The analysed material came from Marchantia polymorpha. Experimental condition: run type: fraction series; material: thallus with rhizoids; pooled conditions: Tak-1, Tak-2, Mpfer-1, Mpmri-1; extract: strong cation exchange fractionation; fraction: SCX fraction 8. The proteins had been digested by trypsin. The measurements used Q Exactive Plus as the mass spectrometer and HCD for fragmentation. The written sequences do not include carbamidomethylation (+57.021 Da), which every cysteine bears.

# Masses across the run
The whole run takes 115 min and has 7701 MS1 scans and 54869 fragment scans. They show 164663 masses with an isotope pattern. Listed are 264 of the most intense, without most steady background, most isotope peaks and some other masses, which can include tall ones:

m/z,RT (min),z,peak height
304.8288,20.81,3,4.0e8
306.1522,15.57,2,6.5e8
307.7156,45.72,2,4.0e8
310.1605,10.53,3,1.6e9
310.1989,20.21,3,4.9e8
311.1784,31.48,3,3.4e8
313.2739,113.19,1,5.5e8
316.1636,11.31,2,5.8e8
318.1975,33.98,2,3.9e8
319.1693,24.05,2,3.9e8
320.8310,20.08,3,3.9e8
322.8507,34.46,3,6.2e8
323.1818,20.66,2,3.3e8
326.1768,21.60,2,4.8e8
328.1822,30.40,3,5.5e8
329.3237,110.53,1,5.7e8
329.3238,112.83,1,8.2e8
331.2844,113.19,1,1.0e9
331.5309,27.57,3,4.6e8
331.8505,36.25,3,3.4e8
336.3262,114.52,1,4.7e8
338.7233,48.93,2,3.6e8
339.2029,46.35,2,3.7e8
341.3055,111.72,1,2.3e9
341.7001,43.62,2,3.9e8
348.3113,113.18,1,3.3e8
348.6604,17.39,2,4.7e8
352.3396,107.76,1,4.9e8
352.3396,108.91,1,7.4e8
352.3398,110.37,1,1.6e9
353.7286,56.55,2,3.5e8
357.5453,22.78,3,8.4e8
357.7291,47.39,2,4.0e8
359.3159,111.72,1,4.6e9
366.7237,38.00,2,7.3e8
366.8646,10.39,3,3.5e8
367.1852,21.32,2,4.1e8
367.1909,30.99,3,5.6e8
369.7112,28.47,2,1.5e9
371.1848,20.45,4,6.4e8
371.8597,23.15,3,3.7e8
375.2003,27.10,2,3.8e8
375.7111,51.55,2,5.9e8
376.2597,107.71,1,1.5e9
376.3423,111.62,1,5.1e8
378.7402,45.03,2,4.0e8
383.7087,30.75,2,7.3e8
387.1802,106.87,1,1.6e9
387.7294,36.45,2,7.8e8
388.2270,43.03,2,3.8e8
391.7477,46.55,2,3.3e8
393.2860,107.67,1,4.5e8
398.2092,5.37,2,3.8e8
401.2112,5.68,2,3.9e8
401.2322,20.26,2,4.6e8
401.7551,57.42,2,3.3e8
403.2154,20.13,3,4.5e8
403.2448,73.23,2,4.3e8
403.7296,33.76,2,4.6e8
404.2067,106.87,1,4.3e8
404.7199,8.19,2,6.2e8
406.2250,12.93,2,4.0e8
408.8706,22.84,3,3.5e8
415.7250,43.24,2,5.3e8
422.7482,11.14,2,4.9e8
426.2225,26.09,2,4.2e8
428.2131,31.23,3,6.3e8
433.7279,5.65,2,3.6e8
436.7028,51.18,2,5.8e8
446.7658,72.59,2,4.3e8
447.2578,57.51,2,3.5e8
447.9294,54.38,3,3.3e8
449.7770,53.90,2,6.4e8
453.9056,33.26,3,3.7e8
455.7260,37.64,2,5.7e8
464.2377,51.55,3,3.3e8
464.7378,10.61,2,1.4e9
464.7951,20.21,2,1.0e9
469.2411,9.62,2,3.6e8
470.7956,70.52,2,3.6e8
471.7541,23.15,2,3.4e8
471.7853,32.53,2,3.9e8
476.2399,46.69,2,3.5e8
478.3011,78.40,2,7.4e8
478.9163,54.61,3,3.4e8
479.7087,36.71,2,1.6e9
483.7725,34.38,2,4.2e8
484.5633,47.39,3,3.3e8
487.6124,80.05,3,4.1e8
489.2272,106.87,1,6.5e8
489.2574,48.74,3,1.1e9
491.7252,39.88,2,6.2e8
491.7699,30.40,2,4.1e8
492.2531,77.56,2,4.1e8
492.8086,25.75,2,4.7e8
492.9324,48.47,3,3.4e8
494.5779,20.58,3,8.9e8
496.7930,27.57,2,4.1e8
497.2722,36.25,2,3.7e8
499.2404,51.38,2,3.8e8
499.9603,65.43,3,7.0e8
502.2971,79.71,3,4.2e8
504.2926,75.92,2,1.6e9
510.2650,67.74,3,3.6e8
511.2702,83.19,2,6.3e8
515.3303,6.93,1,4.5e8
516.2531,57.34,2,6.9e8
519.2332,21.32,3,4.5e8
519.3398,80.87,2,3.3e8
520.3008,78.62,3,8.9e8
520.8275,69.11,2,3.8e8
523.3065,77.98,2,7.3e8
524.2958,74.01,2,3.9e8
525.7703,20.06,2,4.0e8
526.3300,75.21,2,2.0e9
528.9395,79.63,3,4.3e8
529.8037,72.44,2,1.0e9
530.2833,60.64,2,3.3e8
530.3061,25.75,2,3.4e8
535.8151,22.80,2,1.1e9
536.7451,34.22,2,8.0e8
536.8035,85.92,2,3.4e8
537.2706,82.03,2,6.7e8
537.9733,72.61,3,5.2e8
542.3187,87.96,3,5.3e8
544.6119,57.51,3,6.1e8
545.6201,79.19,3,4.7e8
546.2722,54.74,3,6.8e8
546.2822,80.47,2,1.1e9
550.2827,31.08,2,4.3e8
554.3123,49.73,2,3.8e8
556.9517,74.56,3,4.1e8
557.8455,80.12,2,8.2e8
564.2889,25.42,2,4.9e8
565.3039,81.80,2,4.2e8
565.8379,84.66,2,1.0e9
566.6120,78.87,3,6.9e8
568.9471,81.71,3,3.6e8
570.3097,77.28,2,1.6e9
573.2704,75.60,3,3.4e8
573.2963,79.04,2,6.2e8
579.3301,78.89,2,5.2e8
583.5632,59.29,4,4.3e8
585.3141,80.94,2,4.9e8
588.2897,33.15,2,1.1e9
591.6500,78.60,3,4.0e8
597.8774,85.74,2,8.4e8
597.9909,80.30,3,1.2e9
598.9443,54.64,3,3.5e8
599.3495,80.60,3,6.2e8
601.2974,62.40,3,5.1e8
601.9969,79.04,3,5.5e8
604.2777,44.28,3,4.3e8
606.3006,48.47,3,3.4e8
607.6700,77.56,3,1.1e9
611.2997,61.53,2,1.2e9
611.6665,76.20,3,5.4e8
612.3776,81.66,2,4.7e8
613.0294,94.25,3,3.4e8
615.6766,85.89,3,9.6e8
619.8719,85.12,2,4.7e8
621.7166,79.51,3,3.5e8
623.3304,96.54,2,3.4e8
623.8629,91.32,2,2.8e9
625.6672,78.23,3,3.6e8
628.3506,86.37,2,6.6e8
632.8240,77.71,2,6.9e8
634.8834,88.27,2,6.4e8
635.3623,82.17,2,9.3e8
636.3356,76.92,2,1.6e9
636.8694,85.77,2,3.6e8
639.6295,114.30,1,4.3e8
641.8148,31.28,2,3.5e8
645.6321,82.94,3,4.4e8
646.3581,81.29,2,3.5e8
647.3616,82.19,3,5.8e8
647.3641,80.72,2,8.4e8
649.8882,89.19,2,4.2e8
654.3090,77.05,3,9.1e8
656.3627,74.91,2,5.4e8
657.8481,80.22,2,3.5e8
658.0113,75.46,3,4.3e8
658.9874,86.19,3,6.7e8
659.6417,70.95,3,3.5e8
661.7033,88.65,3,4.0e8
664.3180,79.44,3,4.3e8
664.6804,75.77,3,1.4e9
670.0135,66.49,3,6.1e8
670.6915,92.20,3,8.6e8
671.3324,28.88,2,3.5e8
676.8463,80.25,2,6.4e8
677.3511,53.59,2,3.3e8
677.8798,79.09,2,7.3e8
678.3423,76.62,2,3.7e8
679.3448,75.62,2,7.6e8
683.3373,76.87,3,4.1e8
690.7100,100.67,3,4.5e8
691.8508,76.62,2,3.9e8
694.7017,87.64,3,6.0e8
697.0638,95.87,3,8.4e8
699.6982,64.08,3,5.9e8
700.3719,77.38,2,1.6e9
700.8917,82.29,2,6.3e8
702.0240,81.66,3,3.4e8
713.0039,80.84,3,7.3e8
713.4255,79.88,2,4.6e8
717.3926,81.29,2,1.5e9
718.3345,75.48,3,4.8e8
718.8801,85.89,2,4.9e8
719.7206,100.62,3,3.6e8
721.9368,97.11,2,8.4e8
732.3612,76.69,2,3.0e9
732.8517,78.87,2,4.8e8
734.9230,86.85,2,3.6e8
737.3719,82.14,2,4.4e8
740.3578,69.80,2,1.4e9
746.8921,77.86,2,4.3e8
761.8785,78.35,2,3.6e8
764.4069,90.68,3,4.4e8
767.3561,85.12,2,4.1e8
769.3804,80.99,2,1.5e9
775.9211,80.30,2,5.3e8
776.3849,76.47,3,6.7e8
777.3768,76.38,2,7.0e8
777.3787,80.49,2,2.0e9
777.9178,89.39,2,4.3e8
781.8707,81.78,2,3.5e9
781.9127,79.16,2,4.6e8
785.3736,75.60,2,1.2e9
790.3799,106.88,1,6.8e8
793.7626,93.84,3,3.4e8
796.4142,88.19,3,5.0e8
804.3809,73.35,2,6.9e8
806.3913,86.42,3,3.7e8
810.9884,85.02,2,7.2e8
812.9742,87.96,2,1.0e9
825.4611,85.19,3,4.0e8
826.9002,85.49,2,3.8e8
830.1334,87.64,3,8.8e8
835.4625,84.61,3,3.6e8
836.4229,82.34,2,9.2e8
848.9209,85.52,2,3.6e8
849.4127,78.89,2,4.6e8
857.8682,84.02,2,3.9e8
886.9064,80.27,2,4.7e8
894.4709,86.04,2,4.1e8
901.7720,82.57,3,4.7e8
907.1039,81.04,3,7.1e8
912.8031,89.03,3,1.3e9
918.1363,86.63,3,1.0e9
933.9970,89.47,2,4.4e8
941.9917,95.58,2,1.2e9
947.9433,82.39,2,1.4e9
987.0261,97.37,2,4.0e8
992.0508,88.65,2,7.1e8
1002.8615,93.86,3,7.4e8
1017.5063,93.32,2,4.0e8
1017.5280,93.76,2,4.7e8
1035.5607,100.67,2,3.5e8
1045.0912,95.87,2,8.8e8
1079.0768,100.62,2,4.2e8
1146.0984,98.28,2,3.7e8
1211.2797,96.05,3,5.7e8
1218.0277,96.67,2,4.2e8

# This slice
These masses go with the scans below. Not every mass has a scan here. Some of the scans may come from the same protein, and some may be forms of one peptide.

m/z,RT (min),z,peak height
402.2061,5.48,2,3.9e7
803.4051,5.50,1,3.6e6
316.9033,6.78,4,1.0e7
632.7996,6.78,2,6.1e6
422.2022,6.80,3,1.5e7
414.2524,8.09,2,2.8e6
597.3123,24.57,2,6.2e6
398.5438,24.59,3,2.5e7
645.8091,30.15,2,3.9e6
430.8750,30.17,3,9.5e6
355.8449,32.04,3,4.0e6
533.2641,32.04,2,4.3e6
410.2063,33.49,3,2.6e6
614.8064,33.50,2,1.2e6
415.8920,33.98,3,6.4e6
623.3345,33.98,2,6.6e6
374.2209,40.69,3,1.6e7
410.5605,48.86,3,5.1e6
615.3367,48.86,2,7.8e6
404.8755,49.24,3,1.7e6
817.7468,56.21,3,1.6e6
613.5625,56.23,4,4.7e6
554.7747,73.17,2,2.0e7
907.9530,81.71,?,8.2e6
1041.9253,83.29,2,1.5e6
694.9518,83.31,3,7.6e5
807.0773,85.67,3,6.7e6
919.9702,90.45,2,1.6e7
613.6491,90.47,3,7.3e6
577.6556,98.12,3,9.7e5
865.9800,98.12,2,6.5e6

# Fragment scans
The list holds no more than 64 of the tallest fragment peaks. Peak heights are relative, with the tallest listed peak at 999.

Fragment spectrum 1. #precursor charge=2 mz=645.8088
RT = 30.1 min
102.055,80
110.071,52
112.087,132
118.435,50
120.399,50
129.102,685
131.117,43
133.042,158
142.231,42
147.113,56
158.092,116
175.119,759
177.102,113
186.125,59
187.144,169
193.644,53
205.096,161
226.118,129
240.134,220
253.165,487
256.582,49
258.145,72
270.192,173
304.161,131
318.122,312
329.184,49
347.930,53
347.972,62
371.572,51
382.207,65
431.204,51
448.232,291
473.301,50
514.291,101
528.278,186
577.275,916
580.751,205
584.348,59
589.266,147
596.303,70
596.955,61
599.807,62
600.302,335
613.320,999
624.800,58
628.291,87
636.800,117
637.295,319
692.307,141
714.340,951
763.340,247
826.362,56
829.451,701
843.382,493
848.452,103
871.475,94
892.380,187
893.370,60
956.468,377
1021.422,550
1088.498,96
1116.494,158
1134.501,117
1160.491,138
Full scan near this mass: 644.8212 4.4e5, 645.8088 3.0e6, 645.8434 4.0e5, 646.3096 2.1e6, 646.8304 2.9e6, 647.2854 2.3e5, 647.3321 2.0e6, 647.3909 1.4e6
First choice: IREEADELCR
Conf.: secure, 99%
Lower-ranked matches: none found
From: Phosphoribosyl-AMP cyclohydrolase domain-containing protein (AXG93_2912s1360, A0A176WIX5)
Assigned peaks:
| m/z | ion |
|---|---|
| 102.055 | imm(E) |
| 112.087 | imm(R-NH3) |
| 133.042 | imm(C(cam)) |
| 158.092 | y1-NH3 |
| 175.119 | y1 |
| 253.165 | b2-NH3 |
| 270.192 | b2 |
| 318.122 | y2-NH3 |
| 382.207 | b3-NH3 |
| 431.204 | y3-NH3 |
| 448.232 | y3 |
| 528.278 | b4 |
| 577.275 | y4 |
| 580.751 | y9-NH3++ |
| 589.266 | y9++ |
| 636.800 | precursor-H2O++ |
| 637.295 | precursor-NH3++ |
| 692.307 | y5 |
| 714.340 | b6 |
| 763.340 | y6 |
| 826.362 | b7-NH3 |
| 843.382 | b7 |
| 892.380 | y7 |
| 956.468 | b8 |
| 1021.422 | y8 |
| 1088.498 | a9 |
| 1116.494 | b9 |
| 1160.491 | y9-NH3 |

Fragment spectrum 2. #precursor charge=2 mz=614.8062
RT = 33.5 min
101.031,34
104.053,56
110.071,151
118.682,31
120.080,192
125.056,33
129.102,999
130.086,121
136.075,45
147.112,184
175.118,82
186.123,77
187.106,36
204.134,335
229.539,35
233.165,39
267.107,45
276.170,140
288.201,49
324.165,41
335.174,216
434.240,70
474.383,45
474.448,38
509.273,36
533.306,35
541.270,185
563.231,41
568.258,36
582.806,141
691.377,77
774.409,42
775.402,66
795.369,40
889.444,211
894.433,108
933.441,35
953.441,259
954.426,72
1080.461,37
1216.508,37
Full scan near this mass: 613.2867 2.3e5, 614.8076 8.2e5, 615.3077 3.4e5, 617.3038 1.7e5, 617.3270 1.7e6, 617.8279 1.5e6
First choice: FKDM[Oxidation]GTVVMGK
Conf.: secure, 99%
Lower-ranked matches: none found
From: Tr-type G domain-containing protein (Mp_1g00820, A0AAF6AK27)
Assigned peaks:
| m/z | ion |
|---|---|
| 104.053 | imm(M) |
| 120.080 | imm(F) |
| 129.102 | y1-H2O |
| 130.086 | y1-NH3 |
| 147.112 | y1 |
| 186.123 | y2-H2O |
| 187.106 | y2-NH3 |
| 204.134 | y2 |
| 276.170 | b2 |
| 335.174 | y3 |
| 434.240 | y4 |
| 509.273 | y10-CH4SO++ |
| 533.306 | y5 |
| 541.270 | y10++ |
| 582.806 | precursor-CH4SO++ |
| 691.377 | y7 |
| 774.409 | y8-CH4SO |
| 795.369 | b7 |
| 889.444 | y9-CH4SO |
| 894.433 | b8 |
| 953.441 | y9 |

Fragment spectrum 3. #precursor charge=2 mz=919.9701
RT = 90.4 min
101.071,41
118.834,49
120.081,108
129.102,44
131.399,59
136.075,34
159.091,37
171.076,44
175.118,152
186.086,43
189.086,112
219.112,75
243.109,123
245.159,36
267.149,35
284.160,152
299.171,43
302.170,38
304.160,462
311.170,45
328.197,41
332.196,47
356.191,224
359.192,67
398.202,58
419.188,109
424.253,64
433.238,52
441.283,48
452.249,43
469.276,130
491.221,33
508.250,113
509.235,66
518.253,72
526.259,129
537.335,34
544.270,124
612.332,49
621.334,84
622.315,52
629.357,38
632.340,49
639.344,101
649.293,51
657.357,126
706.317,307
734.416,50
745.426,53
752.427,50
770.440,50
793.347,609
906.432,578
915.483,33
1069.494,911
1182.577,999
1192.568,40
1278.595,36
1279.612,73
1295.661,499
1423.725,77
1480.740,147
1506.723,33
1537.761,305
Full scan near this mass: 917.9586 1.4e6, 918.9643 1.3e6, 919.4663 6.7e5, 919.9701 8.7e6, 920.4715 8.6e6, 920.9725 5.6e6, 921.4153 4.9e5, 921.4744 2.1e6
First choice: STIGGQILYLSGMVDER
Conf.: secure, 99%
Lower-ranked matches: none found
From: Tr-type G domain-containing protein (Mp_1g00820, A0AAF6AK27)
Assigned peaks:
| m/z | ion |
|---|---|
| 101.071 | imm(Q) |
| 136.075 | imm(Y) |
| 171.076 | b2-H2O |
| 175.118 | y1 |
| 186.086 | internal GQ |
| 189.086 | b2 |
| 243.109 | internal GGQ |
| 284.160 | b3-H2O |
| 299.171 | internal GQI |
| 302.170 | b3 |
| 304.160 | y2 |
| 356.191 | internal IGGQ |
| 359.192 | b4 |
| 398.202 | b5-H2O |
| 419.188 | y3 |
| 518.253 | y4 |
| 526.259 | b6-H2O |
| 544.270 | b6 |
| 629.357 | a7 |
| 639.344 | b7-H2O |
| 649.293 | y5 |
| 657.357 | b7 |
| 706.317 | y6 |
| 752.427 | b8-H2O |
| 770.440 | b8 |
| 793.347 | y7 |
| 906.432 | y8 |
| 915.483 | b9-H2O |
| 1069.494 | y9 |
| 1182.577 | y10 |
| 1295.661 | y11 |
| 1423.725 | y12 |
| 1480.740 | y13 |
| 1537.761 | y14 |

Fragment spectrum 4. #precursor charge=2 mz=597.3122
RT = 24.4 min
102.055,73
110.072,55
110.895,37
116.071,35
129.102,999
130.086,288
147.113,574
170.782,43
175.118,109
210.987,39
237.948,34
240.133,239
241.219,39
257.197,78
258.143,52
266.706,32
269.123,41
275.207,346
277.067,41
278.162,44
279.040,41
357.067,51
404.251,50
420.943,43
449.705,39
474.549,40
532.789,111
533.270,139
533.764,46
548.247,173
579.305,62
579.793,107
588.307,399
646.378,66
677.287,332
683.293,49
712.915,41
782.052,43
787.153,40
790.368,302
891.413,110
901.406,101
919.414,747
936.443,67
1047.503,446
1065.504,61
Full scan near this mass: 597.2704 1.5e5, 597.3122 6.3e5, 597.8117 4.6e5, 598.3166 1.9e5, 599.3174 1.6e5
First choice: ERFDEIEKK
Conf.: secure, 99%
Lower-ranked matches: none found
From: Tr-type G domain-containing protein (Mp_1g00820, A0AAF6AK27)
Assigned peaks:
| m/z | ion |
|---|---|
| 102.055 | a1 |
| 129.102 | y1-H2O |
| 130.086 | y1-NH3 |
| 147.113 | y1 |
| 240.133 | internal EK-H2O |
| 257.197 | y2-H2O |
| 258.143 | internal EK |
| 269.123 | b2-NH3 |
| 275.207 | y2 |
| 404.251 | y3 |
| 532.789 | y8++ |
| 548.247 | b4 |
| 588.307 | precursor-H2O++ |
| 646.378 | y5 |
| 677.287 | b5 |
| 790.368 | b6 |
| 891.413 | a7 |
| 901.406 | b7-H2O |
| 919.414 | b7 |
| 1047.503 | b8 |

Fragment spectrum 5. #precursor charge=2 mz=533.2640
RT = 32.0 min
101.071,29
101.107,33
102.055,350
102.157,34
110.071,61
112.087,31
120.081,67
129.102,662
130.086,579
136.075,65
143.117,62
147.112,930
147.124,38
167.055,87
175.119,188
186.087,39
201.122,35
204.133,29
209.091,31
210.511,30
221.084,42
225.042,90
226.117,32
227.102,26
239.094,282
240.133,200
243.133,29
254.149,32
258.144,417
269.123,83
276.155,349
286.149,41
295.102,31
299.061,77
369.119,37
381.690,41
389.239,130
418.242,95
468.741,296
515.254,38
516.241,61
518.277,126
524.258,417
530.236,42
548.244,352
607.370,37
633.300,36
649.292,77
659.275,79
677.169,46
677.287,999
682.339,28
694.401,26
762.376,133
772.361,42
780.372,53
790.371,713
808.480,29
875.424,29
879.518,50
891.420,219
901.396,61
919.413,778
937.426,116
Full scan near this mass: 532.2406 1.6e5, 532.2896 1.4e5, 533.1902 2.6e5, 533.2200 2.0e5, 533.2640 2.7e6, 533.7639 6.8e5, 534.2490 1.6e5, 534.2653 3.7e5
Relative to scan 4, this peptide measures about 128.10 Da lighter. The peaks in common include scan 4's b4, b5, b6, b7 and y1. Shifted by that mass, divided by the ion's charge: scan 4's y3 to 276.155 (y2 here), y5 to 518.277 (y4 here), y8++ to 468.741 (y7++ here).
First choice: ERFDEIEK
Conf.: secure, 99%
Lower-ranked matches: none found
From: Tr-type G domain-containing protein (Mp_1g00820, A0AAF6AK27)
Assigned peaks:
| m/z | ion |
|---|---|
| 101.107 | imm(K) |
| 102.055 | a1 |
| 112.087 | imm(R-NH3) |
| 120.081 | imm(F) |
| 129.102 | y1-H2O |
| 130.086 | y1-NH3 |
| 147.112 | y1 |
| 243.133 | internal EI |
| 258.144 | y2-H2O |
| 269.123 | b2-NH3 |
| 276.155 | y2 |
| 286.149 | b2 |
| 381.690 | y6-H2O++ |
| 389.239 | y3 |
| 468.741 | y7++ |
| 518.277 | y4 |
| 524.258 | precursor-H2O++ |
| 530.236 | b4-H2O |
| 548.244 | b4 |
| 649.292 | a5 |
| 659.275 | b5-H2O |
| 677.287 | b5 |
| 762.376 | a6 |
| 772.361 | b6-H2O |
| 780.372 | y6 |
| 790.371 | b6 |
| 891.420 | a7 |
| 901.396 | b7-H2O |
| 919.413 | b7 |

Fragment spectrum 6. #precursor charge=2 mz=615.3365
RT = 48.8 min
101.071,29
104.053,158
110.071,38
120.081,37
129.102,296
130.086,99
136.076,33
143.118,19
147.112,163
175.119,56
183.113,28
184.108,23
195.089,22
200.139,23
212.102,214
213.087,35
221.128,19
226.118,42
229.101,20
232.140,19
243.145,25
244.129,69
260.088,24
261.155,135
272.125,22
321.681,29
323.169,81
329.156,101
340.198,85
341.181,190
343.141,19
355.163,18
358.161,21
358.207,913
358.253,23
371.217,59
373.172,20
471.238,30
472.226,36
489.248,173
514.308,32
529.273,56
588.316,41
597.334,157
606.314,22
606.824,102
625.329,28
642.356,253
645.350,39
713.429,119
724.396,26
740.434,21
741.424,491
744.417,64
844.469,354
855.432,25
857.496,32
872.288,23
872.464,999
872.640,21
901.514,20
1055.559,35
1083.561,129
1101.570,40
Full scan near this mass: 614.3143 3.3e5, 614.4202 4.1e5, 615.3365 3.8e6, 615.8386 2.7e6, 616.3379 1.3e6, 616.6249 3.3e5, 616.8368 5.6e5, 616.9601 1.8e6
First choice: RGDSLIVMPNK
Conf.: secure, 99%
Lower-ranked matches: none found
From: Tr-type G domain-containing protein (Mp_1g00820, A0AAF6AK27)
Assigned peaks:
| m/z | ion |
|---|---|
| 104.053 | imm(M) |
| 129.102 | y1-H2O |
| 130.086 | y1-NH3 |
| 147.112 | y1 |
| 184.108 | internal PN-CO |
| 212.102 | internal PN |
| 229.101 | internal MP |
| 243.145 | y2-H2O |
| 244.129 | y2-NH3 |
| 260.088 | internal GDS |
| 261.155 | y2 |
| 321.681 | b6++ |
| 329.156 | b3 |
| 340.198 | y3-H2O |
| 341.181 | y3-NH3 |
| 343.141 | internal MPN |
| 358.207 | y3 |
| 371.217 | b7++ |
| 373.172 | internal GDSL |
| 471.238 | y4-H2O |
| 472.226 | y4-NH3 |
| 489.248 | y4 |
| 529.273 | b5 |
| 588.316 | y5 |
| 606.824 | precursor-NH3++ |
| 625.329 | b6-NH3 |
| 642.356 | b6 |
| 713.429 | a7 |
| 724.396 | b7-NH3 |
| 741.424 | b7 |
| 844.469 | a8 |
| 855.432 | b8-NH3 |
| 872.464 | b8 |
| 901.514 | y8 |
| 1055.559 | y10-H2O |
| 1083.561 | b10 |

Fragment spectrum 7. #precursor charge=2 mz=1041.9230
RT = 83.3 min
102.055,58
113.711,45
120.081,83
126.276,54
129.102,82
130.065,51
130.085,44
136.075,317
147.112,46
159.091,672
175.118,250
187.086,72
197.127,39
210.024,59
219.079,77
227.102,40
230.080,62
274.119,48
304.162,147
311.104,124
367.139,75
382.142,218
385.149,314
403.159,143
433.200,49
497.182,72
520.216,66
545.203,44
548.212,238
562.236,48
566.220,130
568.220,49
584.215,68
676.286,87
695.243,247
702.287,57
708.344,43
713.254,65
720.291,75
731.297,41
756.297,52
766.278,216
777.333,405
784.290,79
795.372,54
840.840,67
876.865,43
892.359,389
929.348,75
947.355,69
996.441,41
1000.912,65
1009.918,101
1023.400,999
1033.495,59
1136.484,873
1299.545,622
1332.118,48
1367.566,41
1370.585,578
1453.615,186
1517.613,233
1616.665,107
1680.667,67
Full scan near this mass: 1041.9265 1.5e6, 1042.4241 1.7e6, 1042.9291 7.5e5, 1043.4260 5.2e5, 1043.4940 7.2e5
First choice: ESWYM[Oxidation]AYIMDTNEEER
Conf.: secure, 99%
Lower-ranked matches: none found
From: Tr-type G domain-containing protein (Mp_1g00820, A0AAF6AK27)
Assigned peaks:
| m/z | ion |
|---|---|
| 102.055 | a1 |
| 136.075 | imm(Y) |
| 159.091 | imm(W) |
| 175.118 | y1 |
| 219.079 | internal M[Oxidation]A |
| 274.119 | internal SW |
| 304.162 | y2 |
| 311.104 | internal YM[Oxidation] |
| 382.142 | internal YM[Oxidation]A |
| 385.149 | b3-H2O |
| 403.159 | b3 |
| 433.200 | y3 |
| 497.182 | internal WYM[Oxidation] |
| 545.203 | internal YM[Oxidation]AY |
| 548.212 | b4-H2O |
| 562.236 | y4 |
| 566.220 | b4 |
| 568.220 | internal WYM[Oxidation]A |
| 584.215 | internal SWYM[Oxidation] |
| 676.286 | y5 |
| 695.243 | b5-H2O |
| 713.254 | b5 |
| 720.291 | b6-CH4SO |
| 756.297 | a6 |
| 766.278 | b6-H2O |
| 777.333 | y6 |
| 784.290 | b6 |
| 840.840 | y13++ |
| 892.359 | y7 |
| 929.348 | b7-H2O |
| 947.355 | b7 |
| 996.441 | b8-CH4SO |
| 1009.918 | precursor-CH4SO++ |
| 1023.400 | y8 |
| 1136.484 | y9 |
| 1299.545 | y10 |
| 1370.585 | y11 |
| 1453.615 | y12-CH4SO |
| 1517.613 | y12 |
| 1680.667 | y13 |

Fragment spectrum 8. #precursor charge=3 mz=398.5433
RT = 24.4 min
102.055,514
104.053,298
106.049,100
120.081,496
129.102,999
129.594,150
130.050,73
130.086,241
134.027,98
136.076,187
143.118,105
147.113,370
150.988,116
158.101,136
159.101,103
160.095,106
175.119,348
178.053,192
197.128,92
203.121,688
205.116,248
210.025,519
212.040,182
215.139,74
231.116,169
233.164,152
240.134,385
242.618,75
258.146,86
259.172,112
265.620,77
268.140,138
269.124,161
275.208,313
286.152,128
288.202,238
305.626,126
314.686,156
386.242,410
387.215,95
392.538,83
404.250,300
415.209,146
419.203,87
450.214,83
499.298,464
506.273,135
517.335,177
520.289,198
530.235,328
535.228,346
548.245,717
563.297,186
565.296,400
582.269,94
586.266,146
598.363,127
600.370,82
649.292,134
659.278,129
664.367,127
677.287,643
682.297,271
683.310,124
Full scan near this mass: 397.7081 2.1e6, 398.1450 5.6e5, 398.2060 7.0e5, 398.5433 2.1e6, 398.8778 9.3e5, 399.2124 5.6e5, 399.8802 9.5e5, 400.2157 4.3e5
The same neutral mass as scan 4, in a different charge state and at about the same time. The peaks in common include that scan's b4, b5, y1, y2 and y3.
First choice: ERFDEIEKK
Conf.: secure, 99%
Lower-ranked matches: none found
From: Tr-type G domain-containing protein (Mp_1g00820, A0AAF6AK27)
Assigned peaks:
| m/z | ion |
|---|---|
| 102.055 | a1 |
| 120.081 | imm(F) |
| 129.102 | y1-H2O |
| 129.594 | y2-NH3++ |
| 130.086 | y1-NH3 |
| 147.113 | y1 |
| 259.172 | y4++ |
| 265.620 | b4-H2O++ |
| 268.140 | b2-H2O |
| 269.124 | b2-NH3 |
| 275.208 | y2 |
| 286.152 | b2 |
| 314.686 | y5-H2O++ |
| 386.242 | y3-H2O |
| 392.538 | precursor-H2O+++ |
| 404.250 | y3 |
| 415.209 | b3-H2O |
| 419.203 | internal RFD |
| 517.335 | y4 |
| 530.235 | b4-H2O |
| 548.245 | b4 |
| 649.292 | a5 |
| 659.278 | b5-H2O |
| 677.287 | b5 |

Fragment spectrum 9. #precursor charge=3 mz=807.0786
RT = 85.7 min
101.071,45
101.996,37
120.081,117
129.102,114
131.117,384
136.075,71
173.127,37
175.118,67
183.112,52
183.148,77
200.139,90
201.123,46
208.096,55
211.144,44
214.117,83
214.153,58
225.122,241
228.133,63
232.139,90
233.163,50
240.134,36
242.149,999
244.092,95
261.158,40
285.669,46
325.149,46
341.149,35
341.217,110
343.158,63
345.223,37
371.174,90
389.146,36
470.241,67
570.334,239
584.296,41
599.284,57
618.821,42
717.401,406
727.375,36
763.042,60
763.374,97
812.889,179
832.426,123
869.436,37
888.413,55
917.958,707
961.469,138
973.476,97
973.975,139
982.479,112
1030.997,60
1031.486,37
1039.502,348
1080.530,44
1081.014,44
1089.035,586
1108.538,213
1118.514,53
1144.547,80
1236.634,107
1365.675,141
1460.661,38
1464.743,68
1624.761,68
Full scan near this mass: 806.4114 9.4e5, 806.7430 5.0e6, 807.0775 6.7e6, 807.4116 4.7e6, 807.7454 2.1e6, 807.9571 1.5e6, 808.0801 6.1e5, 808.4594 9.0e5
First choice: IQVNEPICVEKFEDFPQLGR via the M+1 peak
Conf.: secure, 99%
Lower-ranked matches: none found
From: Tr-type G domain-containing protein (Mp_1g00820, A0AAF6AK27)
Assigned peaks:
| m/z | ion |
|---|---|
| 101.071 | imm(Q) |
| 120.081 | imm(F) |
| 175.118 | y1 |
| 183.148 | internal PI-CO |
| 200.139 | internal QV-CO |
| 211.144 | internal PI |
| 214.117 | internal VN |
| 214.153 | a2 |
| 225.122 | b2-NH3 |
| 228.133 | internal QV |
| 232.139 | y2 |
| 242.149 | b2 |
| 244.092 | internal NE |
| 285.669 | y5++ |
| 325.149 | internal VNE-H2O |
| 341.217 | b3 |
| 343.158 | internal VNE |
| 345.223 | y3 |
| 371.174 | internal PIC |
| 389.146 | internal CVE |
| 470.241 | internal PICV |
| 570.334 | y5 |
| 584.296 | b5 |
| 599.284 | internal PICVE |
| 618.821 | y10++ |
| 717.401 | y6 |
| 727.375 | internal PICVEK |
| 812.889 | y13++ |
| 832.426 | y7 |
| 869.436 | y14++ |
| 917.958 | y15++ |
| 961.469 | y8 |
| 973.476 | b16++ |
| 973.975 | y16-NH3++ |
| 982.479 | y16++ |
| 1039.502 | y17++ |
| 1080.530 | y18-NH3++ |
| 1089.035 | y18++ |
| 1108.538 | y9 |
| 1144.547 | y19-NH3++ |
| 1236.634 | y10 |
| 1365.675 | y11 |
| 1464.743 | y12 |
| 1624.761 | y13 |

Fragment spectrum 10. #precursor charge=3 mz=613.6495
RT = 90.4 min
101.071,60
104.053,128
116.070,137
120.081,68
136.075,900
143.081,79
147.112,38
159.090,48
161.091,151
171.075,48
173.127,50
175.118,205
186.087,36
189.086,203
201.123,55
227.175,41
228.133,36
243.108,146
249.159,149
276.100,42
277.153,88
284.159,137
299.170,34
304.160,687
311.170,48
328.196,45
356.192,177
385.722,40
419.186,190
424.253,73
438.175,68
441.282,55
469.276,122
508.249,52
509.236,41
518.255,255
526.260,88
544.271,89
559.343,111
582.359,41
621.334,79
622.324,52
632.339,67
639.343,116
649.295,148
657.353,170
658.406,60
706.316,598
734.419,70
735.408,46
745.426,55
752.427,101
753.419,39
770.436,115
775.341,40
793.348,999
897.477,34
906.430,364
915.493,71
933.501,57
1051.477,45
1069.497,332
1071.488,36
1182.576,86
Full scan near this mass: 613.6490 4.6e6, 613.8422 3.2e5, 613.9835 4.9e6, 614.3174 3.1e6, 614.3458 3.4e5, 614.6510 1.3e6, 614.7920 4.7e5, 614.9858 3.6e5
Same neutral mass as scan 3, at another charge and at about the same time. Recurring here: that scan's y3, y4, y5, y6, y7, y8, y9 and y10.
First choice: STIGGQILYLSGMVDER
Conf.: secure, 99%
Lower-ranked matches: none found
From: Tr-type G domain-containing protein (Mp_1g00820, A0AAF6AK27)
Assigned peaks:
| m/z | ion |
|---|---|
| 101.071 | imm(Q) |
| 104.053 | imm(M) |
| 136.075 | imm(Y) |
| 161.091 | a2 |
| 171.075 | b2-H2O |
| 173.127 | internal LS-CO |
| 175.118 | y1 |
| 186.087 | internal GQ |
| 189.086 | b2 |
| 201.123 | internal LS |
| 227.175 | internal IL |
| 228.133 | internal IGG |
| 243.108 | internal GGQ |
| 249.159 | internal LY-CO |
| 276.100 | internal SGM |
| 277.153 | internal LY |
| 284.159 | b3-H2O |
| 299.170 | internal GQI |
| 304.160 | y2 |
| 356.192 | internal IGGQ |
| 419.186 | y3 |
| 518.255 | y4 |
| 526.260 | b6-H2O |
| 544.271 | b6 |
| 639.343 | b7-H2O |
| 649.295 | y5 |
| 657.353 | b7 |
| 706.316 | y6 |
| 752.427 | b8-H2O |
| 770.436 | b8 |
| 775.341 | y7-H2O |
| 793.348 | y7 |
| 906.430 | y8 |
| 915.493 | b9-H2O |
| 933.501 | b9 |
| 1051.477 | y9-H2O |
| 1069.497 | y9 |
| 1182.576 | y10 |

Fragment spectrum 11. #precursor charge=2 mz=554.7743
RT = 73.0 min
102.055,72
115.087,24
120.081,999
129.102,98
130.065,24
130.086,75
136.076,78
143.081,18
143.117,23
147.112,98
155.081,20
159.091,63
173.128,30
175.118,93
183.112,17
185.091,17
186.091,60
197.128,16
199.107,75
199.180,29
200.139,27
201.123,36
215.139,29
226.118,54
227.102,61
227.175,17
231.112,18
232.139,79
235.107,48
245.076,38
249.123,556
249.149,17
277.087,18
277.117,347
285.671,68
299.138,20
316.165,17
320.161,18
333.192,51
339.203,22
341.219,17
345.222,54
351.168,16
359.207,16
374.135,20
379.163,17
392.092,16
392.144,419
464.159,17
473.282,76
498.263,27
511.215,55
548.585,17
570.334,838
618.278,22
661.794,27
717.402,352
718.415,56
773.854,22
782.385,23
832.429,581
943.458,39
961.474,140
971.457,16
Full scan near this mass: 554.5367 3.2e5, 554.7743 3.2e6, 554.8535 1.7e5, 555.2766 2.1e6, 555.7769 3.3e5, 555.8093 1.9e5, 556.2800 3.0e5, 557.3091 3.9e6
First choice: FEDFPQLGR
Conf.: secure, 99%
Lower-ranked matches: none found
From: Tr-type G domain-containing protein (Mp_1g00820, A0AAF6AK27)
Assigned peaks:
| m/z | ion |
|---|---|
| 102.055 | imm(E) |
| 120.081 | imm(F) |
| 175.118 | y1 |
| 226.118 | internal PQ |
| 232.139 | y2 |
| 245.076 | internal ED |
| 249.123 | a2 |
| 277.117 | b2 |
| 285.671 | y5++ |
| 339.203 | internal PQL |
| 345.222 | y3 |
| 359.207 | y6++ |
| 374.135 | b3-H2O |
| 392.144 | b3 |
| 473.282 | y4 |
| 570.334 | y5 |
| 717.402 | y6 |
| 832.429 | y7 |
| 943.458 | y8-H2O |
| 961.474 | y8 |

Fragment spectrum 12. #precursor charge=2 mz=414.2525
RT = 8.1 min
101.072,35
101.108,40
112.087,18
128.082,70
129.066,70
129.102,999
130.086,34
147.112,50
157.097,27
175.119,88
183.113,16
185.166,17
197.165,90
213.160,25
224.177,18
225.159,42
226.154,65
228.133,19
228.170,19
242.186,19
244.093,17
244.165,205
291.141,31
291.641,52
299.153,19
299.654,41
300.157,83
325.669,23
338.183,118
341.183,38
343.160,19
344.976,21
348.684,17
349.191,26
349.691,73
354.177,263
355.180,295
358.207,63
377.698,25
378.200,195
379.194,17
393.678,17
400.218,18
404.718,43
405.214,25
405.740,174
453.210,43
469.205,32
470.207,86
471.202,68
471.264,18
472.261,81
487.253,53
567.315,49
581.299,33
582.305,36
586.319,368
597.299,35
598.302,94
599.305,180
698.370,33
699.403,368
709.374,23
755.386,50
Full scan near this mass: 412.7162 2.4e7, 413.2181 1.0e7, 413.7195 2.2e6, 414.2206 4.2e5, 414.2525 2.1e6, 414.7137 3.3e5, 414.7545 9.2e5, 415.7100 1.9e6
First choice: KLVENPK
Conf.: secure, 99%
Lower-ranked matches: none found
From: Phosphoribosyl-AMP cyclohydrolase domain-containing protein (AXG93_2912s1360, A0A176WIX5)
Assigned peaks:
| m/z | ion |
|---|---|
| 101.108 | a1 |
| 129.102 | y1-H2O |
| 130.086 | y1-NH3 |
| 147.112 | y1 |
| 224.177 | b2-H2O |
| 225.159 | b2-NH3 |
| 226.154 | y2-H2O |
| 242.186 | b2 |
| 244.165 | y2 |
| 341.183 | y3-NH3 |
| 343.160 | internal VEN |
| 358.207 | y3 |
| 405.740 | precursor-NH3++ |
| 487.253 | y4 |
| 567.315 | b5-NH3 |
| 586.319 | y5 |
| 699.403 | y6 |

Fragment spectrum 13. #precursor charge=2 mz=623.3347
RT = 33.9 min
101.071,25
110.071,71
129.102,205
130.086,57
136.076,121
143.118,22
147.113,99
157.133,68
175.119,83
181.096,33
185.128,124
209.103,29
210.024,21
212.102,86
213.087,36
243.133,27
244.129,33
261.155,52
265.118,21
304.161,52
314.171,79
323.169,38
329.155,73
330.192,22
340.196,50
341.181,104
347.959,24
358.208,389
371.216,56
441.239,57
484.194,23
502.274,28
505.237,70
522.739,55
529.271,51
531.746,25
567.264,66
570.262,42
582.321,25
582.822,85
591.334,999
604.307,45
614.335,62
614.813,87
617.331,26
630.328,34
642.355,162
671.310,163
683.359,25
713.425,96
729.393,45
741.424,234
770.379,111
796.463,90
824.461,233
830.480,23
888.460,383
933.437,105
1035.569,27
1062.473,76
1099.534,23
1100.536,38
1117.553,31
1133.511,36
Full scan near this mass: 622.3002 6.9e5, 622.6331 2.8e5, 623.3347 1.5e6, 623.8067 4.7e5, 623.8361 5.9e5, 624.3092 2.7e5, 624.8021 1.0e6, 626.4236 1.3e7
Compared with scan 6, the neutral mass is about 16.00 Da heavier. Recurring here: that scan's b3, b5, b6, b7, b7++, y1, y2 and y3. Shifted by that mass: that scan's b8 to 888.460, y4 to 505.237, y5 to 604.307.
First choice: RGDSLIVM[Oxidation]PNK
Conf.: secure, 99%
Lower-ranked matches: none found
From: Tr-type G domain-containing protein (Mp_1g00820, A0AAF6AK27)
Assigned peaks:
| m/z | ion |
|---|---|
| 129.102 | y1-H2O |
| 130.086 | y1-NH3 |
| 147.113 | y1 |
| 244.129 | y2-NH3 |
| 261.155 | y2 |
| 329.155 | b3 |
| 340.196 | y3-H2O |
| 341.181 | y3-NH3 |
| 358.208 | y3 |
| 371.216 | b7++ |
| 505.237 | y4 |
| 529.271 | b5 |
| 591.334 | precursor-CH4SO++ |
| 604.307 | y5 |
| 614.335 | precursor-H2O++ |
| 614.813 | precursor-NH3++ |
| 642.355 | b6 |
| 713.425 | a7 |
| 741.424 | b7 |
| 824.461 | b8-CH4SO |
| 830.480 | y7 |
| 888.460 | b8 |
Further peaks fit a co-eluting peptide: LAEYVTEHER (2+, m/z 623.81): y1 175.119, b2 185.128, y2 304.161, b3 314.171, y4 570.262, y5 671.310, y6 770.379, y7 933.437

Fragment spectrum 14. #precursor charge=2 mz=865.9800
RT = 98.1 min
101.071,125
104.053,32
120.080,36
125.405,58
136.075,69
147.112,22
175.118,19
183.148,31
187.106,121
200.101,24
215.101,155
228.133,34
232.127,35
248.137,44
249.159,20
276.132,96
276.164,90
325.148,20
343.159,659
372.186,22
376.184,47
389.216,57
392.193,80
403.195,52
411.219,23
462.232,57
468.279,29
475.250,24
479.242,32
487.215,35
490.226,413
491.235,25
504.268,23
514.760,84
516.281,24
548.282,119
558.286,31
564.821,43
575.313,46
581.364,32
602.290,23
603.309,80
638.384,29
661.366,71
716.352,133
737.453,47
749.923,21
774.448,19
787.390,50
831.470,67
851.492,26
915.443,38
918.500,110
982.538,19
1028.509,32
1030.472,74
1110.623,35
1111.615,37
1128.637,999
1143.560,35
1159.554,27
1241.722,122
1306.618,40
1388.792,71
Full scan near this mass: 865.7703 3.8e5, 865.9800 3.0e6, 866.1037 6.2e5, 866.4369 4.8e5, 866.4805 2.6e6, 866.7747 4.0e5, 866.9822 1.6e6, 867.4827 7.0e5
First choice: DVQFLPISGLLGVNMK
Conf.: secure, 99%
Lower-ranked matches: none found
From: Tr-type G domain-containing protein (Mp_1g00820, A0AAF6AK27)
Assigned peaks:
| m/z | ion |
|---|---|
| 101.071 | imm(Q) |
| 104.053 | imm(M) |
| 120.080 | imm(F) |
| 147.112 | y1 |
| 187.106 | a2 |
| 215.101 | b2 |
| 228.133 | internal VQ |
| 248.137 | internal QF-CO |
| 276.132 | internal QF |
| 325.148 | b3-H2O |
| 343.159 | b3 |
| 389.216 | internal QFL |
| 392.193 | y3 |
| 462.232 | a4 |
| 468.279 | internal PISGL |
| 490.226 | b4 |
| 548.282 | y5 |
| 564.821 | y11++ |
| 575.313 | a5 |
| 581.364 | internal PISGLL |
| 603.309 | b5 |
| 661.366 | y6 |
| 749.923 | y14-H2O++ |
| 774.448 | y7 |
| 831.470 | y8 |
| 918.500 | y9 |
| 1110.623 | y11-H2O |
| 1111.615 | y11-NH3 |
| 1128.637 | y11 |
| 1241.722 | y12 |
| 1388.792 | y13 |

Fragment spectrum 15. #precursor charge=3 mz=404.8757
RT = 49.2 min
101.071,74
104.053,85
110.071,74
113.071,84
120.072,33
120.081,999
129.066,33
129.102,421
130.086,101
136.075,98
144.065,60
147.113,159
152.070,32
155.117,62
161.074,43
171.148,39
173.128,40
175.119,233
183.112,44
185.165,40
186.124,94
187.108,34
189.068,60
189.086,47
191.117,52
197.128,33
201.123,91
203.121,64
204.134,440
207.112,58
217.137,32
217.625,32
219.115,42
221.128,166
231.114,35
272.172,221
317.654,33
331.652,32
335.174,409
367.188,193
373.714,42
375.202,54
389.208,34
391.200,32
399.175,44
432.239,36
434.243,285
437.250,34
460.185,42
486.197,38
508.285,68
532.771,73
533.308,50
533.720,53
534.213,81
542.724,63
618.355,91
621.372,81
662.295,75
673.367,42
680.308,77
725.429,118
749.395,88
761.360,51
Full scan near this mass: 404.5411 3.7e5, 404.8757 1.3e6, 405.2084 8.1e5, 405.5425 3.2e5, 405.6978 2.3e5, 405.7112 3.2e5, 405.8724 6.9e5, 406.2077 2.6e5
Compared with scan 2, the neutral mass is about 15.99 Da lighter. Recurring here: scan 2's y1, y2, y3, y4 and y5.
First choice: FKDMGTVVMGK
Conf.: secure, 99%
Lower-ranked matches: none found
From: Tr-type G domain-containing protein (Mp_1g00820, A0AAF6AK27)
Assigned peaks:
| m/z | ion |
|---|---|
| 104.053 | imm(M) |
| 120.081 | imm(F) |
| 129.102 | y1-H2O |
| 130.086 | y1-NH3 |
| 147.113 | y1 |
| 161.074 | internal MG-CO |
| 173.128 | internal TV-CO |
| 183.112 | internal TV-H2O |
| 186.124 | y2-H2O |
| 187.108 | y2-NH3 |
| 189.068 | internal MG |
| 201.123 | internal TV |
| 203.121 | internal VM-CO |
| 204.134 | y2 |
| 217.625 | y4++ |
| 231.114 | internal VM |
| 331.652 | b6-H2O++ |
| 335.174 | y3 |
| 391.200 | b3 |
| 434.243 | y4 |
| 533.308 | y5 |
| 662.295 | b6-H2O |
| 673.367 | y7-H2O |
| 680.308 | b6 |
| 761.360 | b7-H2O |

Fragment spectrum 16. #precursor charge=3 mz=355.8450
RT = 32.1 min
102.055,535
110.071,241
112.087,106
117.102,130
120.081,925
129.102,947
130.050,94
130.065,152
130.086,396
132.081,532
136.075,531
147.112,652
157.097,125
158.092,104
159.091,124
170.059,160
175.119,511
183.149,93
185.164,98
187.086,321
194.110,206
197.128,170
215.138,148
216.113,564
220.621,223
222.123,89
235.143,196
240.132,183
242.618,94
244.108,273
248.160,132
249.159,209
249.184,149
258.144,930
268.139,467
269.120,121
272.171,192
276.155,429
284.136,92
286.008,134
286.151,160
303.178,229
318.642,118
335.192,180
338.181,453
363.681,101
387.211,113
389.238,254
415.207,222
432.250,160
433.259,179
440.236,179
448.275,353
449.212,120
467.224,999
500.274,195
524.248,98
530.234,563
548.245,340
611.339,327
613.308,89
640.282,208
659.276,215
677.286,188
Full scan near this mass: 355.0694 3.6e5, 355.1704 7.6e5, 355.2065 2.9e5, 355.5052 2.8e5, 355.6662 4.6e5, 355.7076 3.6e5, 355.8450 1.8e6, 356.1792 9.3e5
The same neutral mass as scan 5, in a different charge state and at about the same time. Shared peaks include that scan's b2, b4, b5, y1, y2 and y3.
First choice: ERFDEIEK
Conf.: secure, 99%
Lower-ranked matches: none found
From: Tr-type G domain-containing protein (Mp_1g00820, A0AAF6AK27)
Assigned peaks:
| m/z | ion |
|---|---|
| 102.055 | a1 |
| 112.087 | imm(R-NH3) |
| 120.081 | imm(F) |
| 129.102 | y1-H2O |
| 130.086 | y1-NH3 |
| 147.112 | y1 |
| 258.144 | y2-H2O |
| 268.139 | b2-H2O |
| 269.120 | b2-NH3 |
| 276.155 | y2 |
| 286.151 | b2 |
| 389.238 | y3 |
| 415.207 | b3-H2O |
| 500.274 | y4-H2O |
| 530.234 | b4-H2O |
| 548.245 | b4 |
| 659.276 | b5-H2O |
| 677.286 | b5 |

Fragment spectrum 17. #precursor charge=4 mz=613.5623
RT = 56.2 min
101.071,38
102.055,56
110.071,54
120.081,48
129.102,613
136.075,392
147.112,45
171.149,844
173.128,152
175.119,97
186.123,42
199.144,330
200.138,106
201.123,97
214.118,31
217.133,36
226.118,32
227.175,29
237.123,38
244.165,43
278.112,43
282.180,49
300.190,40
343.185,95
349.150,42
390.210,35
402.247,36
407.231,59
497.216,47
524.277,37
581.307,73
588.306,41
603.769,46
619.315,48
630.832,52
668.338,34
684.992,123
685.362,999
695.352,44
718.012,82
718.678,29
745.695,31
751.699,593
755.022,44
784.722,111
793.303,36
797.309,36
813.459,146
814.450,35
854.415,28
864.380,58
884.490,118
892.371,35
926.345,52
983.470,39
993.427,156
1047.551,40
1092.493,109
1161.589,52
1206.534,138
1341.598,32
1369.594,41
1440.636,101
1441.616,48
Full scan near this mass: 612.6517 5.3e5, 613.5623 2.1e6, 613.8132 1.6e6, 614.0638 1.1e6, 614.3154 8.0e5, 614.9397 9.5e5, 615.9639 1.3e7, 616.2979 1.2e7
First choice: VVTVYRDNDEVNYAKPGENLR
Conf.: secure, 99%
Lower-ranked matches: none found
From: Tr-type G domain-containing protein (Mp_1g00820, A0AAF6AK27)
Assigned peaks:
| m/z | ion |
|---|---|
| 102.055 | imm(E) |
| 136.075 | imm(Y) |
| 171.149 | a2 |
| 173.128 | internal VT-CO |
| 175.119 | y1 |
| 186.123 | internal VN-CO |
| 199.144 | b2 |
| 200.138 | internal AK |
| 201.123 | internal VT |
| 214.118 | internal VN |
| 278.112 | internal NY |
| 282.180 | b3-H2O |
| 300.190 | b3 |
| 343.185 | y6++ |
| 349.150 | internal NYA |
| 402.247 | y3 |
| 407.231 | y7++ |
| 524.277 | y9++ |
| 581.307 | y10++ |
| 588.306 | y5 |
| 630.832 | y11++ |
| 668.338 | y6-NH3 |
| 684.992 | y17+++ |
| 685.362 | y6 |
| 695.352 | y12++ |
| 718.012 | y18+++ |
| 751.699 | y19+++ |
| 784.722 | y20+++ |
| 813.459 | y7 |
| 884.490 | y8 |
| 1047.551 | y9 |
| 1161.589 | y10 |

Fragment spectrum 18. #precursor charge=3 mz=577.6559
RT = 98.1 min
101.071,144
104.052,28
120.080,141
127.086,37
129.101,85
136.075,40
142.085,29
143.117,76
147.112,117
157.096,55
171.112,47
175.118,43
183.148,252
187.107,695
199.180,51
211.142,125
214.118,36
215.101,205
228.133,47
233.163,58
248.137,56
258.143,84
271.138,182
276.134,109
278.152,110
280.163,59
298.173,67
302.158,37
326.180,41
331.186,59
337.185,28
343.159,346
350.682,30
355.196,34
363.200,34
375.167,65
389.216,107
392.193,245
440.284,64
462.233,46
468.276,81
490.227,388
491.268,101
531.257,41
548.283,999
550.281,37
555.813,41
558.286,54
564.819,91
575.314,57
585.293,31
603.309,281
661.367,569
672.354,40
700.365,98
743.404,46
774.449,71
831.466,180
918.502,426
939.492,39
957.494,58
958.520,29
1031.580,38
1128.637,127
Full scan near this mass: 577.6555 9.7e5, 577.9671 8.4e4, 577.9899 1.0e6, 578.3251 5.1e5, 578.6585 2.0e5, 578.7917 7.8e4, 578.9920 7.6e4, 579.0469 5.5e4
The same neutral mass as scan 14, at another charge and at about the same time. Shared peaks include scan 14's y3, y5, y6, y7, y8, y9, y11 and y11++.
First choice: DVQFLPISGLLGVNMK
Conf.: secure, 99%
Lower-ranked matches: none found
From: Tr-type G domain-containing protein (Mp_1g00820, A0AAF6AK27)
Assigned peaks:
| m/z | ion |
|---|---|
| 101.071 | imm(Q) |
| 104.052 | imm(M) |
| 120.080 | imm(F) |
| 129.101 | y1-H2O |
| 143.117 | internal GL-CO |
| 147.112 | y1 |
| 157.096 | internal GV |
| 171.112 | internal GL |
| 183.148 | internal LP-CO |
| 187.107 | a2 |
| 211.142 | internal LP |
| 214.118 | internal VN |
| 215.101 | b2 |
| 228.133 | internal VQ |
| 248.137 | internal QF-CO |
| 258.143 | internal ISG |
| 271.138 | internal GVN |
| 276.134 | internal QF |
| 278.152 | y2 |
| 280.163 | internal PIS-H2O |
| 298.173 | internal PIS |
| 331.186 | y6++ |
| 343.159 | b3 |
| 355.196 | internal PISG |
| 375.167 | y3-NH3 |
| 389.216 | internal QFL |
| 392.193 | y3 |
| 462.233 | a4 |
| 468.276 | internal PISGL |
| 490.227 | b4 |
| 531.257 | y5-NH3 |
| 548.283 | y5 |
| 555.813 | y11-H2O++ |
| 564.819 | y11++ |
| 575.314 | a5 |
| 585.293 | b5-H2O |
| 603.309 | b5 |
| 661.367 | y6 |
| 700.365 | b6 |
| 774.449 | y7 |
| 831.466 | y8 |
| 918.502 | y9 |
| 939.492 | b9-H2O |
| 957.494 | b9 |
| 1031.580 | y10 |
| 1128.637 | y11 |

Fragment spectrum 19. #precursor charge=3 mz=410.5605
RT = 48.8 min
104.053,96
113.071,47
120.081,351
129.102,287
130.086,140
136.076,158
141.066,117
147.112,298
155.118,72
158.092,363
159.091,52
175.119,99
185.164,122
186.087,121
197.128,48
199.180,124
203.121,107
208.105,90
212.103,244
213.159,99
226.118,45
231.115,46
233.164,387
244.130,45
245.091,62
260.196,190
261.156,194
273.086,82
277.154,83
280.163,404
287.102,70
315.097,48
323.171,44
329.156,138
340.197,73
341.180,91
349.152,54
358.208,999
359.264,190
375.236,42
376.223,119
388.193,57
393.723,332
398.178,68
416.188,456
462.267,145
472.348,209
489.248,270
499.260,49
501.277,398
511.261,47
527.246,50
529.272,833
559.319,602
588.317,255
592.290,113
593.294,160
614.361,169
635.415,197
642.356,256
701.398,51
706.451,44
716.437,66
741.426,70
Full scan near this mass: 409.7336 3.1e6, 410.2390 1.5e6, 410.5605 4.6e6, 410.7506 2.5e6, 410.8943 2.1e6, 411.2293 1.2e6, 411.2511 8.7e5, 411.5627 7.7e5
The same neutral mass as scan 6, in a different charge state and at about the same time. Shared peaks include that scan's b5, b6, b7, y1, y2, y3, y4 and y5.
First choice: RGDSLIVMPNK
Conf.: secure, 99%
Lower-ranked matches: none found
From: Tr-type G domain-containing protein (Mp_1g00820, A0AAF6AK27)
Assigned peaks:
| m/z | ion |
|---|---|
| 104.053 | imm(M) |
| 129.102 | y1-H2O |
| 130.086 | y1-NH3 |
| 147.112 | y1 |
| 244.130 | y2-NH3 |
| 261.156 | y2 |
| 329.156 | b3 |
| 340.197 | y3-H2O |
| 341.180 | y3-NH3 |
| 358.208 | y3 |
| 388.193 | a4 |
| 398.178 | b4-H2O |
| 416.188 | b4 |
| 489.248 | y4 |
| 501.277 | a5 |
| 511.261 | b5-H2O |
| 529.272 | b5 |
| 588.317 | y5 |
| 614.361 | a6 |
| 642.356 | b6 |
| 701.398 | y6 |
| 741.426 | b7 |
Further peaks fit a co-eluting peptide: NAYIVIK (2+, m/z 410.75): b2 186.087, y2 260.196, b3 349.152, y3 359.264, y4 472.348, y5 635.415, y6 706.451

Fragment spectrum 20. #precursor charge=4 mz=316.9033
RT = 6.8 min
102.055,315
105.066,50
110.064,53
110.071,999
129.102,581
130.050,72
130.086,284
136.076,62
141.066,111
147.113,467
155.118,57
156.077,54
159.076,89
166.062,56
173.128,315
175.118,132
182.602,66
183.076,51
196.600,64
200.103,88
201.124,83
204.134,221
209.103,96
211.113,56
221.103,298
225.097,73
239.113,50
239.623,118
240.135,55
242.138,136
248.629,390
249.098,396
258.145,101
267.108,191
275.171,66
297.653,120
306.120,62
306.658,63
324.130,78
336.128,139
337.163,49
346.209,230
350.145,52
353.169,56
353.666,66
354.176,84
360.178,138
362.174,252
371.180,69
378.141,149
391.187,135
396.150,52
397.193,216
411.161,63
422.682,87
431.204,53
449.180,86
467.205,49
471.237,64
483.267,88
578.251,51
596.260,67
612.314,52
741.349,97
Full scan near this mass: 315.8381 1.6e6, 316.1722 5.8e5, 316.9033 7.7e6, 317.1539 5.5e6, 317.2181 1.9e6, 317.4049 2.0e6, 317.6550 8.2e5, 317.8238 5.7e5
First choice: GEHSLEEHAQK
Conf.: secure, 99%
Lower-ranked matches: none found
From: Tr-type G domain-containing protein (Mp_1g00820, A0AAF6AK27)
Assigned peaks:
| m/z | ion |
|---|---|
| 102.055 | imm(E) |
| 110.071 | imm(H) |
| 129.102 | y1-H2O |
| 130.086 | y1-NH3 |
| 147.113 | y1 |
| 159.076 | a2 |
| 242.138 | y4++ |
| 258.145 | y2-NH3 |
| 275.171 | y2 |
| 297.653 | y5-H2O++ |
| 306.120 | b3-H2O |
| 306.658 | y5++ |
| 324.130 | b3 |
| 337.163 | internal HAQ |
| 346.209 | y3 |
| 360.178 | y9+++ |
| 362.174 | y6-H2O++ |
| 371.180 | y6++ |
| 378.141 | internal EEH-H2O |
| 396.150 | internal EEH |
| 411.161 | b4 |
| 471.237 | y8++ |
| 483.267 | y4 |
| 612.314 | y5 |
| 741.349 | y6 |

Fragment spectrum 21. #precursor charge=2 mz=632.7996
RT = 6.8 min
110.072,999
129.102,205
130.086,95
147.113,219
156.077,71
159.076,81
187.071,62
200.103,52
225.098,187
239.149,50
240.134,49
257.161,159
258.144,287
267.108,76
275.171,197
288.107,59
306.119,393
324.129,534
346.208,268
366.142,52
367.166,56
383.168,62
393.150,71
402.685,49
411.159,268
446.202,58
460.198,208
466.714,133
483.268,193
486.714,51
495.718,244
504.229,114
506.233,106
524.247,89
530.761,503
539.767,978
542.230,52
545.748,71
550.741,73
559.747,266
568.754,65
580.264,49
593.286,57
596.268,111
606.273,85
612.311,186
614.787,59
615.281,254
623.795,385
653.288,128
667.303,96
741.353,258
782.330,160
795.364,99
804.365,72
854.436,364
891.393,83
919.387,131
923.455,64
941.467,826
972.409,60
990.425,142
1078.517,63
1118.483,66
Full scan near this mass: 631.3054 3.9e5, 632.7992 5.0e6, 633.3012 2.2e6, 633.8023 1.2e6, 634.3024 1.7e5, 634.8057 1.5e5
The same neutral mass as scan 20, at another charge and at about the same time. Shared peaks include that scan's b3, b4, y1, y2, y3, y4, y5 and y6.
First choice: GEHSLEEHAQK
Conf.: secure, 99%
Lower-ranked matches: none found
From: Tr-type G domain-containing protein (Mp_1g00820, A0AAF6AK27)
Assigned peaks:
| m/z | ion |
|---|---|
| 110.072 | imm(H) |
| 129.102 | y1-H2O |
| 130.086 | y1-NH3 |
| 147.113 | y1 |
| 159.076 | a2 |
| 187.071 | b2 |
| 200.103 | internal AQ |
| 225.098 | internal HS |
| 257.161 | y2-H2O |
| 258.144 | y2-NH3 |
| 267.108 | internal EH |
| 275.171 | y2 |
| 306.119 | b3-H2O |
| 324.129 | b3 |
| 346.208 | y3 |
| 383.168 | a4 |
| 393.150 | b4-H2O |
| 411.159 | b4 |
| 460.198 | b8++ |
| 483.268 | y4 |
| 486.714 | b9-H2O++ |
| 495.718 | b9++ |
| 506.233 | b5-H2O |
| 524.247 | b5 |
| 530.761 | y9-H2O++ |
| 539.767 | y9++ |
| 550.741 | b10-H2O++ |
| 559.747 | b10++ |
| 612.311 | y5 |
| 623.795 | precursor-H2O++ |
| 653.288 | b6 |
| 741.353 | y6 |
| 782.330 | b7 |
| 854.436 | y7 |
| 891.393 | a8 |
| 919.387 | b8 |
| 923.455 | y8-H2O |
| 941.467 | y8 |
| 972.409 | b9-H2O |
| 990.425 | b9 |
| 1078.517 | y9 |
| 1118.483 | b10 |

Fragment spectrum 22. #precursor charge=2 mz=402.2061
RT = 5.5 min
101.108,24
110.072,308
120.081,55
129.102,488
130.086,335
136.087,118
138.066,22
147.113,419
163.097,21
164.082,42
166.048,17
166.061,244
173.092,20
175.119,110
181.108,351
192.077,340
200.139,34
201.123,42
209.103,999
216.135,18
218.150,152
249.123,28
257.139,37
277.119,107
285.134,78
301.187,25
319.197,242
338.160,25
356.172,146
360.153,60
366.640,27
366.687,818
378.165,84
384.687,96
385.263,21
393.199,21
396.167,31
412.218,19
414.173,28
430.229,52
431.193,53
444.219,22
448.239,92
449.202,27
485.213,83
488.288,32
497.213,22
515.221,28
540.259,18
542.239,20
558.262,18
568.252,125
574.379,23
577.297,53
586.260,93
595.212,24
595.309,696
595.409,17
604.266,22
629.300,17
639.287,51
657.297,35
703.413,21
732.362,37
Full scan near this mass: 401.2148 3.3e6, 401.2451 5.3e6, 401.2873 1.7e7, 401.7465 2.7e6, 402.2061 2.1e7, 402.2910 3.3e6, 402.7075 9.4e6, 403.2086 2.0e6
First choice: AHFETAK
Conf.: secure, 99%
Lower-ranked matches: none found
From: Tr-type G domain-containing protein (Mp_1g00820, A0AAF6AK27)
Assigned peaks:
| m/z | ion |
|---|---|
| 101.108 | imm(K) |
| 110.072 | imm(H) |
| 120.081 | imm(F) |
| 129.102 | y1-H2O |
| 130.086 | y1-NH3 |
| 147.113 | y1 |
| 173.092 | internal TA |
| 181.108 | a2 |
| 200.139 | y2-H2O |
| 201.123 | y2-NH3 |
| 209.103 | b2 |
| 218.150 | y2 |
| 249.123 | internal FE-CO |
| 257.139 | internal HF-CO |
| 277.119 | internal FE |
| 285.134 | internal HF |
| 301.187 | y3-H2O |
| 319.197 | y3 |
| 338.160 | b3-H2O |
| 356.172 | b3 |
| 360.153 | internal FET-H2O |
| 366.687 | y6++ |
| 378.165 | internal FET |
| 393.199 | precursor-H2O++ |
| 430.229 | y4-H2O |
| 448.239 | y4 |
| 449.202 | internal FETA |
| 485.213 | b4 |
| 515.221 | internal HFET |
| 558.262 | a5 |
| 568.252 | b5-H2O |
| 577.297 | y5-H2O |
| 586.260 | b5 |
| 595.309 | y5 |
| 629.300 | a6 |
| 639.287 | b6-H2O |
| 657.297 | b6 |
| 732.362 | y6 |

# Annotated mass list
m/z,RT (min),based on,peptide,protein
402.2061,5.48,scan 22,AHFETAK,Tr-type G domain-containing protein (A0AAF6AK27)
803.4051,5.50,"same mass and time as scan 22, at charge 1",AHFETAK,Tr-type G domain-containing protein (A0AAF6AK27)
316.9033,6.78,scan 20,GEHSLEEHAQK,Tr-type G domain-containing protein (A0AAF6AK27)
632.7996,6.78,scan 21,GEHSLEEHAQK,Tr-type G domain-containing protein (A0AAF6AK27)
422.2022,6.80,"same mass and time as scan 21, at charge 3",GEHSLEEHAQK,Tr-type G domain-containing protein (A0AAF6AK27)
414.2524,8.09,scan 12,KLVENPK,Phosphoribosyl-AMP cyclohydrolase domain-containing protein (A0A176WIX5)
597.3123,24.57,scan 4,ERFDEIEKK,Tr-type G domain-containing protein (A0AAF6AK27)
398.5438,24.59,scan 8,ERFDEIEKK,Tr-type G domain-containing protein (A0AAF6AK27)
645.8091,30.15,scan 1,IREEADELCR,Phosphoribosyl-AMP cyclohydrolase domain-containing protein (A0A176WIX5)
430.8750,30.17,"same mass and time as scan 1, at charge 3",IREEADELCR,Phosphoribosyl-AMP cyclohydrolase domain-containing protein (A0A176WIX5)
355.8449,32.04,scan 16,ERFDEIEK,Tr-type G domain-containing protein (A0AAF6AK27)
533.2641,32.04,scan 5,ERFDEIEK,Tr-type G domain-containing protein (A0AAF6AK27)
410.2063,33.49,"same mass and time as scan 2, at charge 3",FKDM[Oxidation]GTVVMGK,Tr-type G domain-containing protein (A0AAF6AK27)
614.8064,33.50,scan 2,FKDM[Oxidation]GTVVMGK,Tr-type G domain-containing protein (A0AAF6AK27)
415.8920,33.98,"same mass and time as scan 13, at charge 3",RGDSLIVM[Oxidation]PNK,Tr-type G domain-containing protein (A0AAF6AK27)
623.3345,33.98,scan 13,RGDSLIVM[Oxidation]PNK,Tr-type G domain-containing protein (A0AAF6AK27)
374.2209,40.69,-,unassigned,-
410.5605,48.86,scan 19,RGDSLIVMPNK,Tr-type G domain-containing protein (A0AAF6AK27)
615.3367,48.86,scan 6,RGDSLIVMPNK,Tr-type G domain-containing protein (A0AAF6AK27)
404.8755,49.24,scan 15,FKDMGTVVMGK,Tr-type G domain-containing protein (A0AAF6AK27)
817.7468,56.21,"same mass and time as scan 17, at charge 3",VVTVYRDNDEVNYAKPGENLR,Tr-type G domain-containing protein (A0AAF6AK27)
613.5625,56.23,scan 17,VVTVYRDNDEVNYAKPGENLR,Tr-type G domain-containing protein (A0AAF6AK27)
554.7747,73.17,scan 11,FEDFPQLGR,Tr-type G domain-containing protein (A0AAF6AK27)
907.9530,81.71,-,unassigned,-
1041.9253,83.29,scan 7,ESWYM[Oxidation]AYIMDTNEEER,Tr-type G domain-containing protein (A0AAF6AK27)
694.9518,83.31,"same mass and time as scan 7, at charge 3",ESWYM[Oxidation]AYIMDTNEEER,Tr-type G domain-containing protein (A0AAF6AK27)
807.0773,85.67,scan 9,IQVNEPICVEKFEDFPQLGR via the M+1 peak,Tr-type G domain-containing protein (A0AAF6AK27)
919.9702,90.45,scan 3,STIGGQILYLSGMVDER,Tr-type G domain-containing protein (A0AAF6AK27)
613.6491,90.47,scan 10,STIGGQILYLSGMVDER,Tr-type G domain-containing protein (A0AAF6AK27)
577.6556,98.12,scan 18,DVQFLPISGLLGVNMK,Tr-type G domain-containing protein (A0AAF6AK27)
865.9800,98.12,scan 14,DVQFLPISGLLGVNMK,Tr-type G domain-containing protein (A0AAF6AK27)

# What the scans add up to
- Scans 1 and 12: 2 peptides of Phosphoribosyl-AMP cyclohydrolase domain-containing protein (AXG93_2912s1360, A0A176WIX5). These scans cover residues 226-232 and 238-247 of its 308 residues.
- Scans 2, 3, 4, 5, 6, 7, 8, 9, 10, 11, 13, 14, 15, 16, 17, 18, 19, 20, 21 and 22: 12 peptides of Tr-type G domain-containing protein (Mp_1g00820, A0AAF6AK27). These scans cover residues 169-179, 207-223, 238-253, 264-270, 351-359, 374-389, 431-441, 449-459, 464-484 and 581-600 of its 624 residues.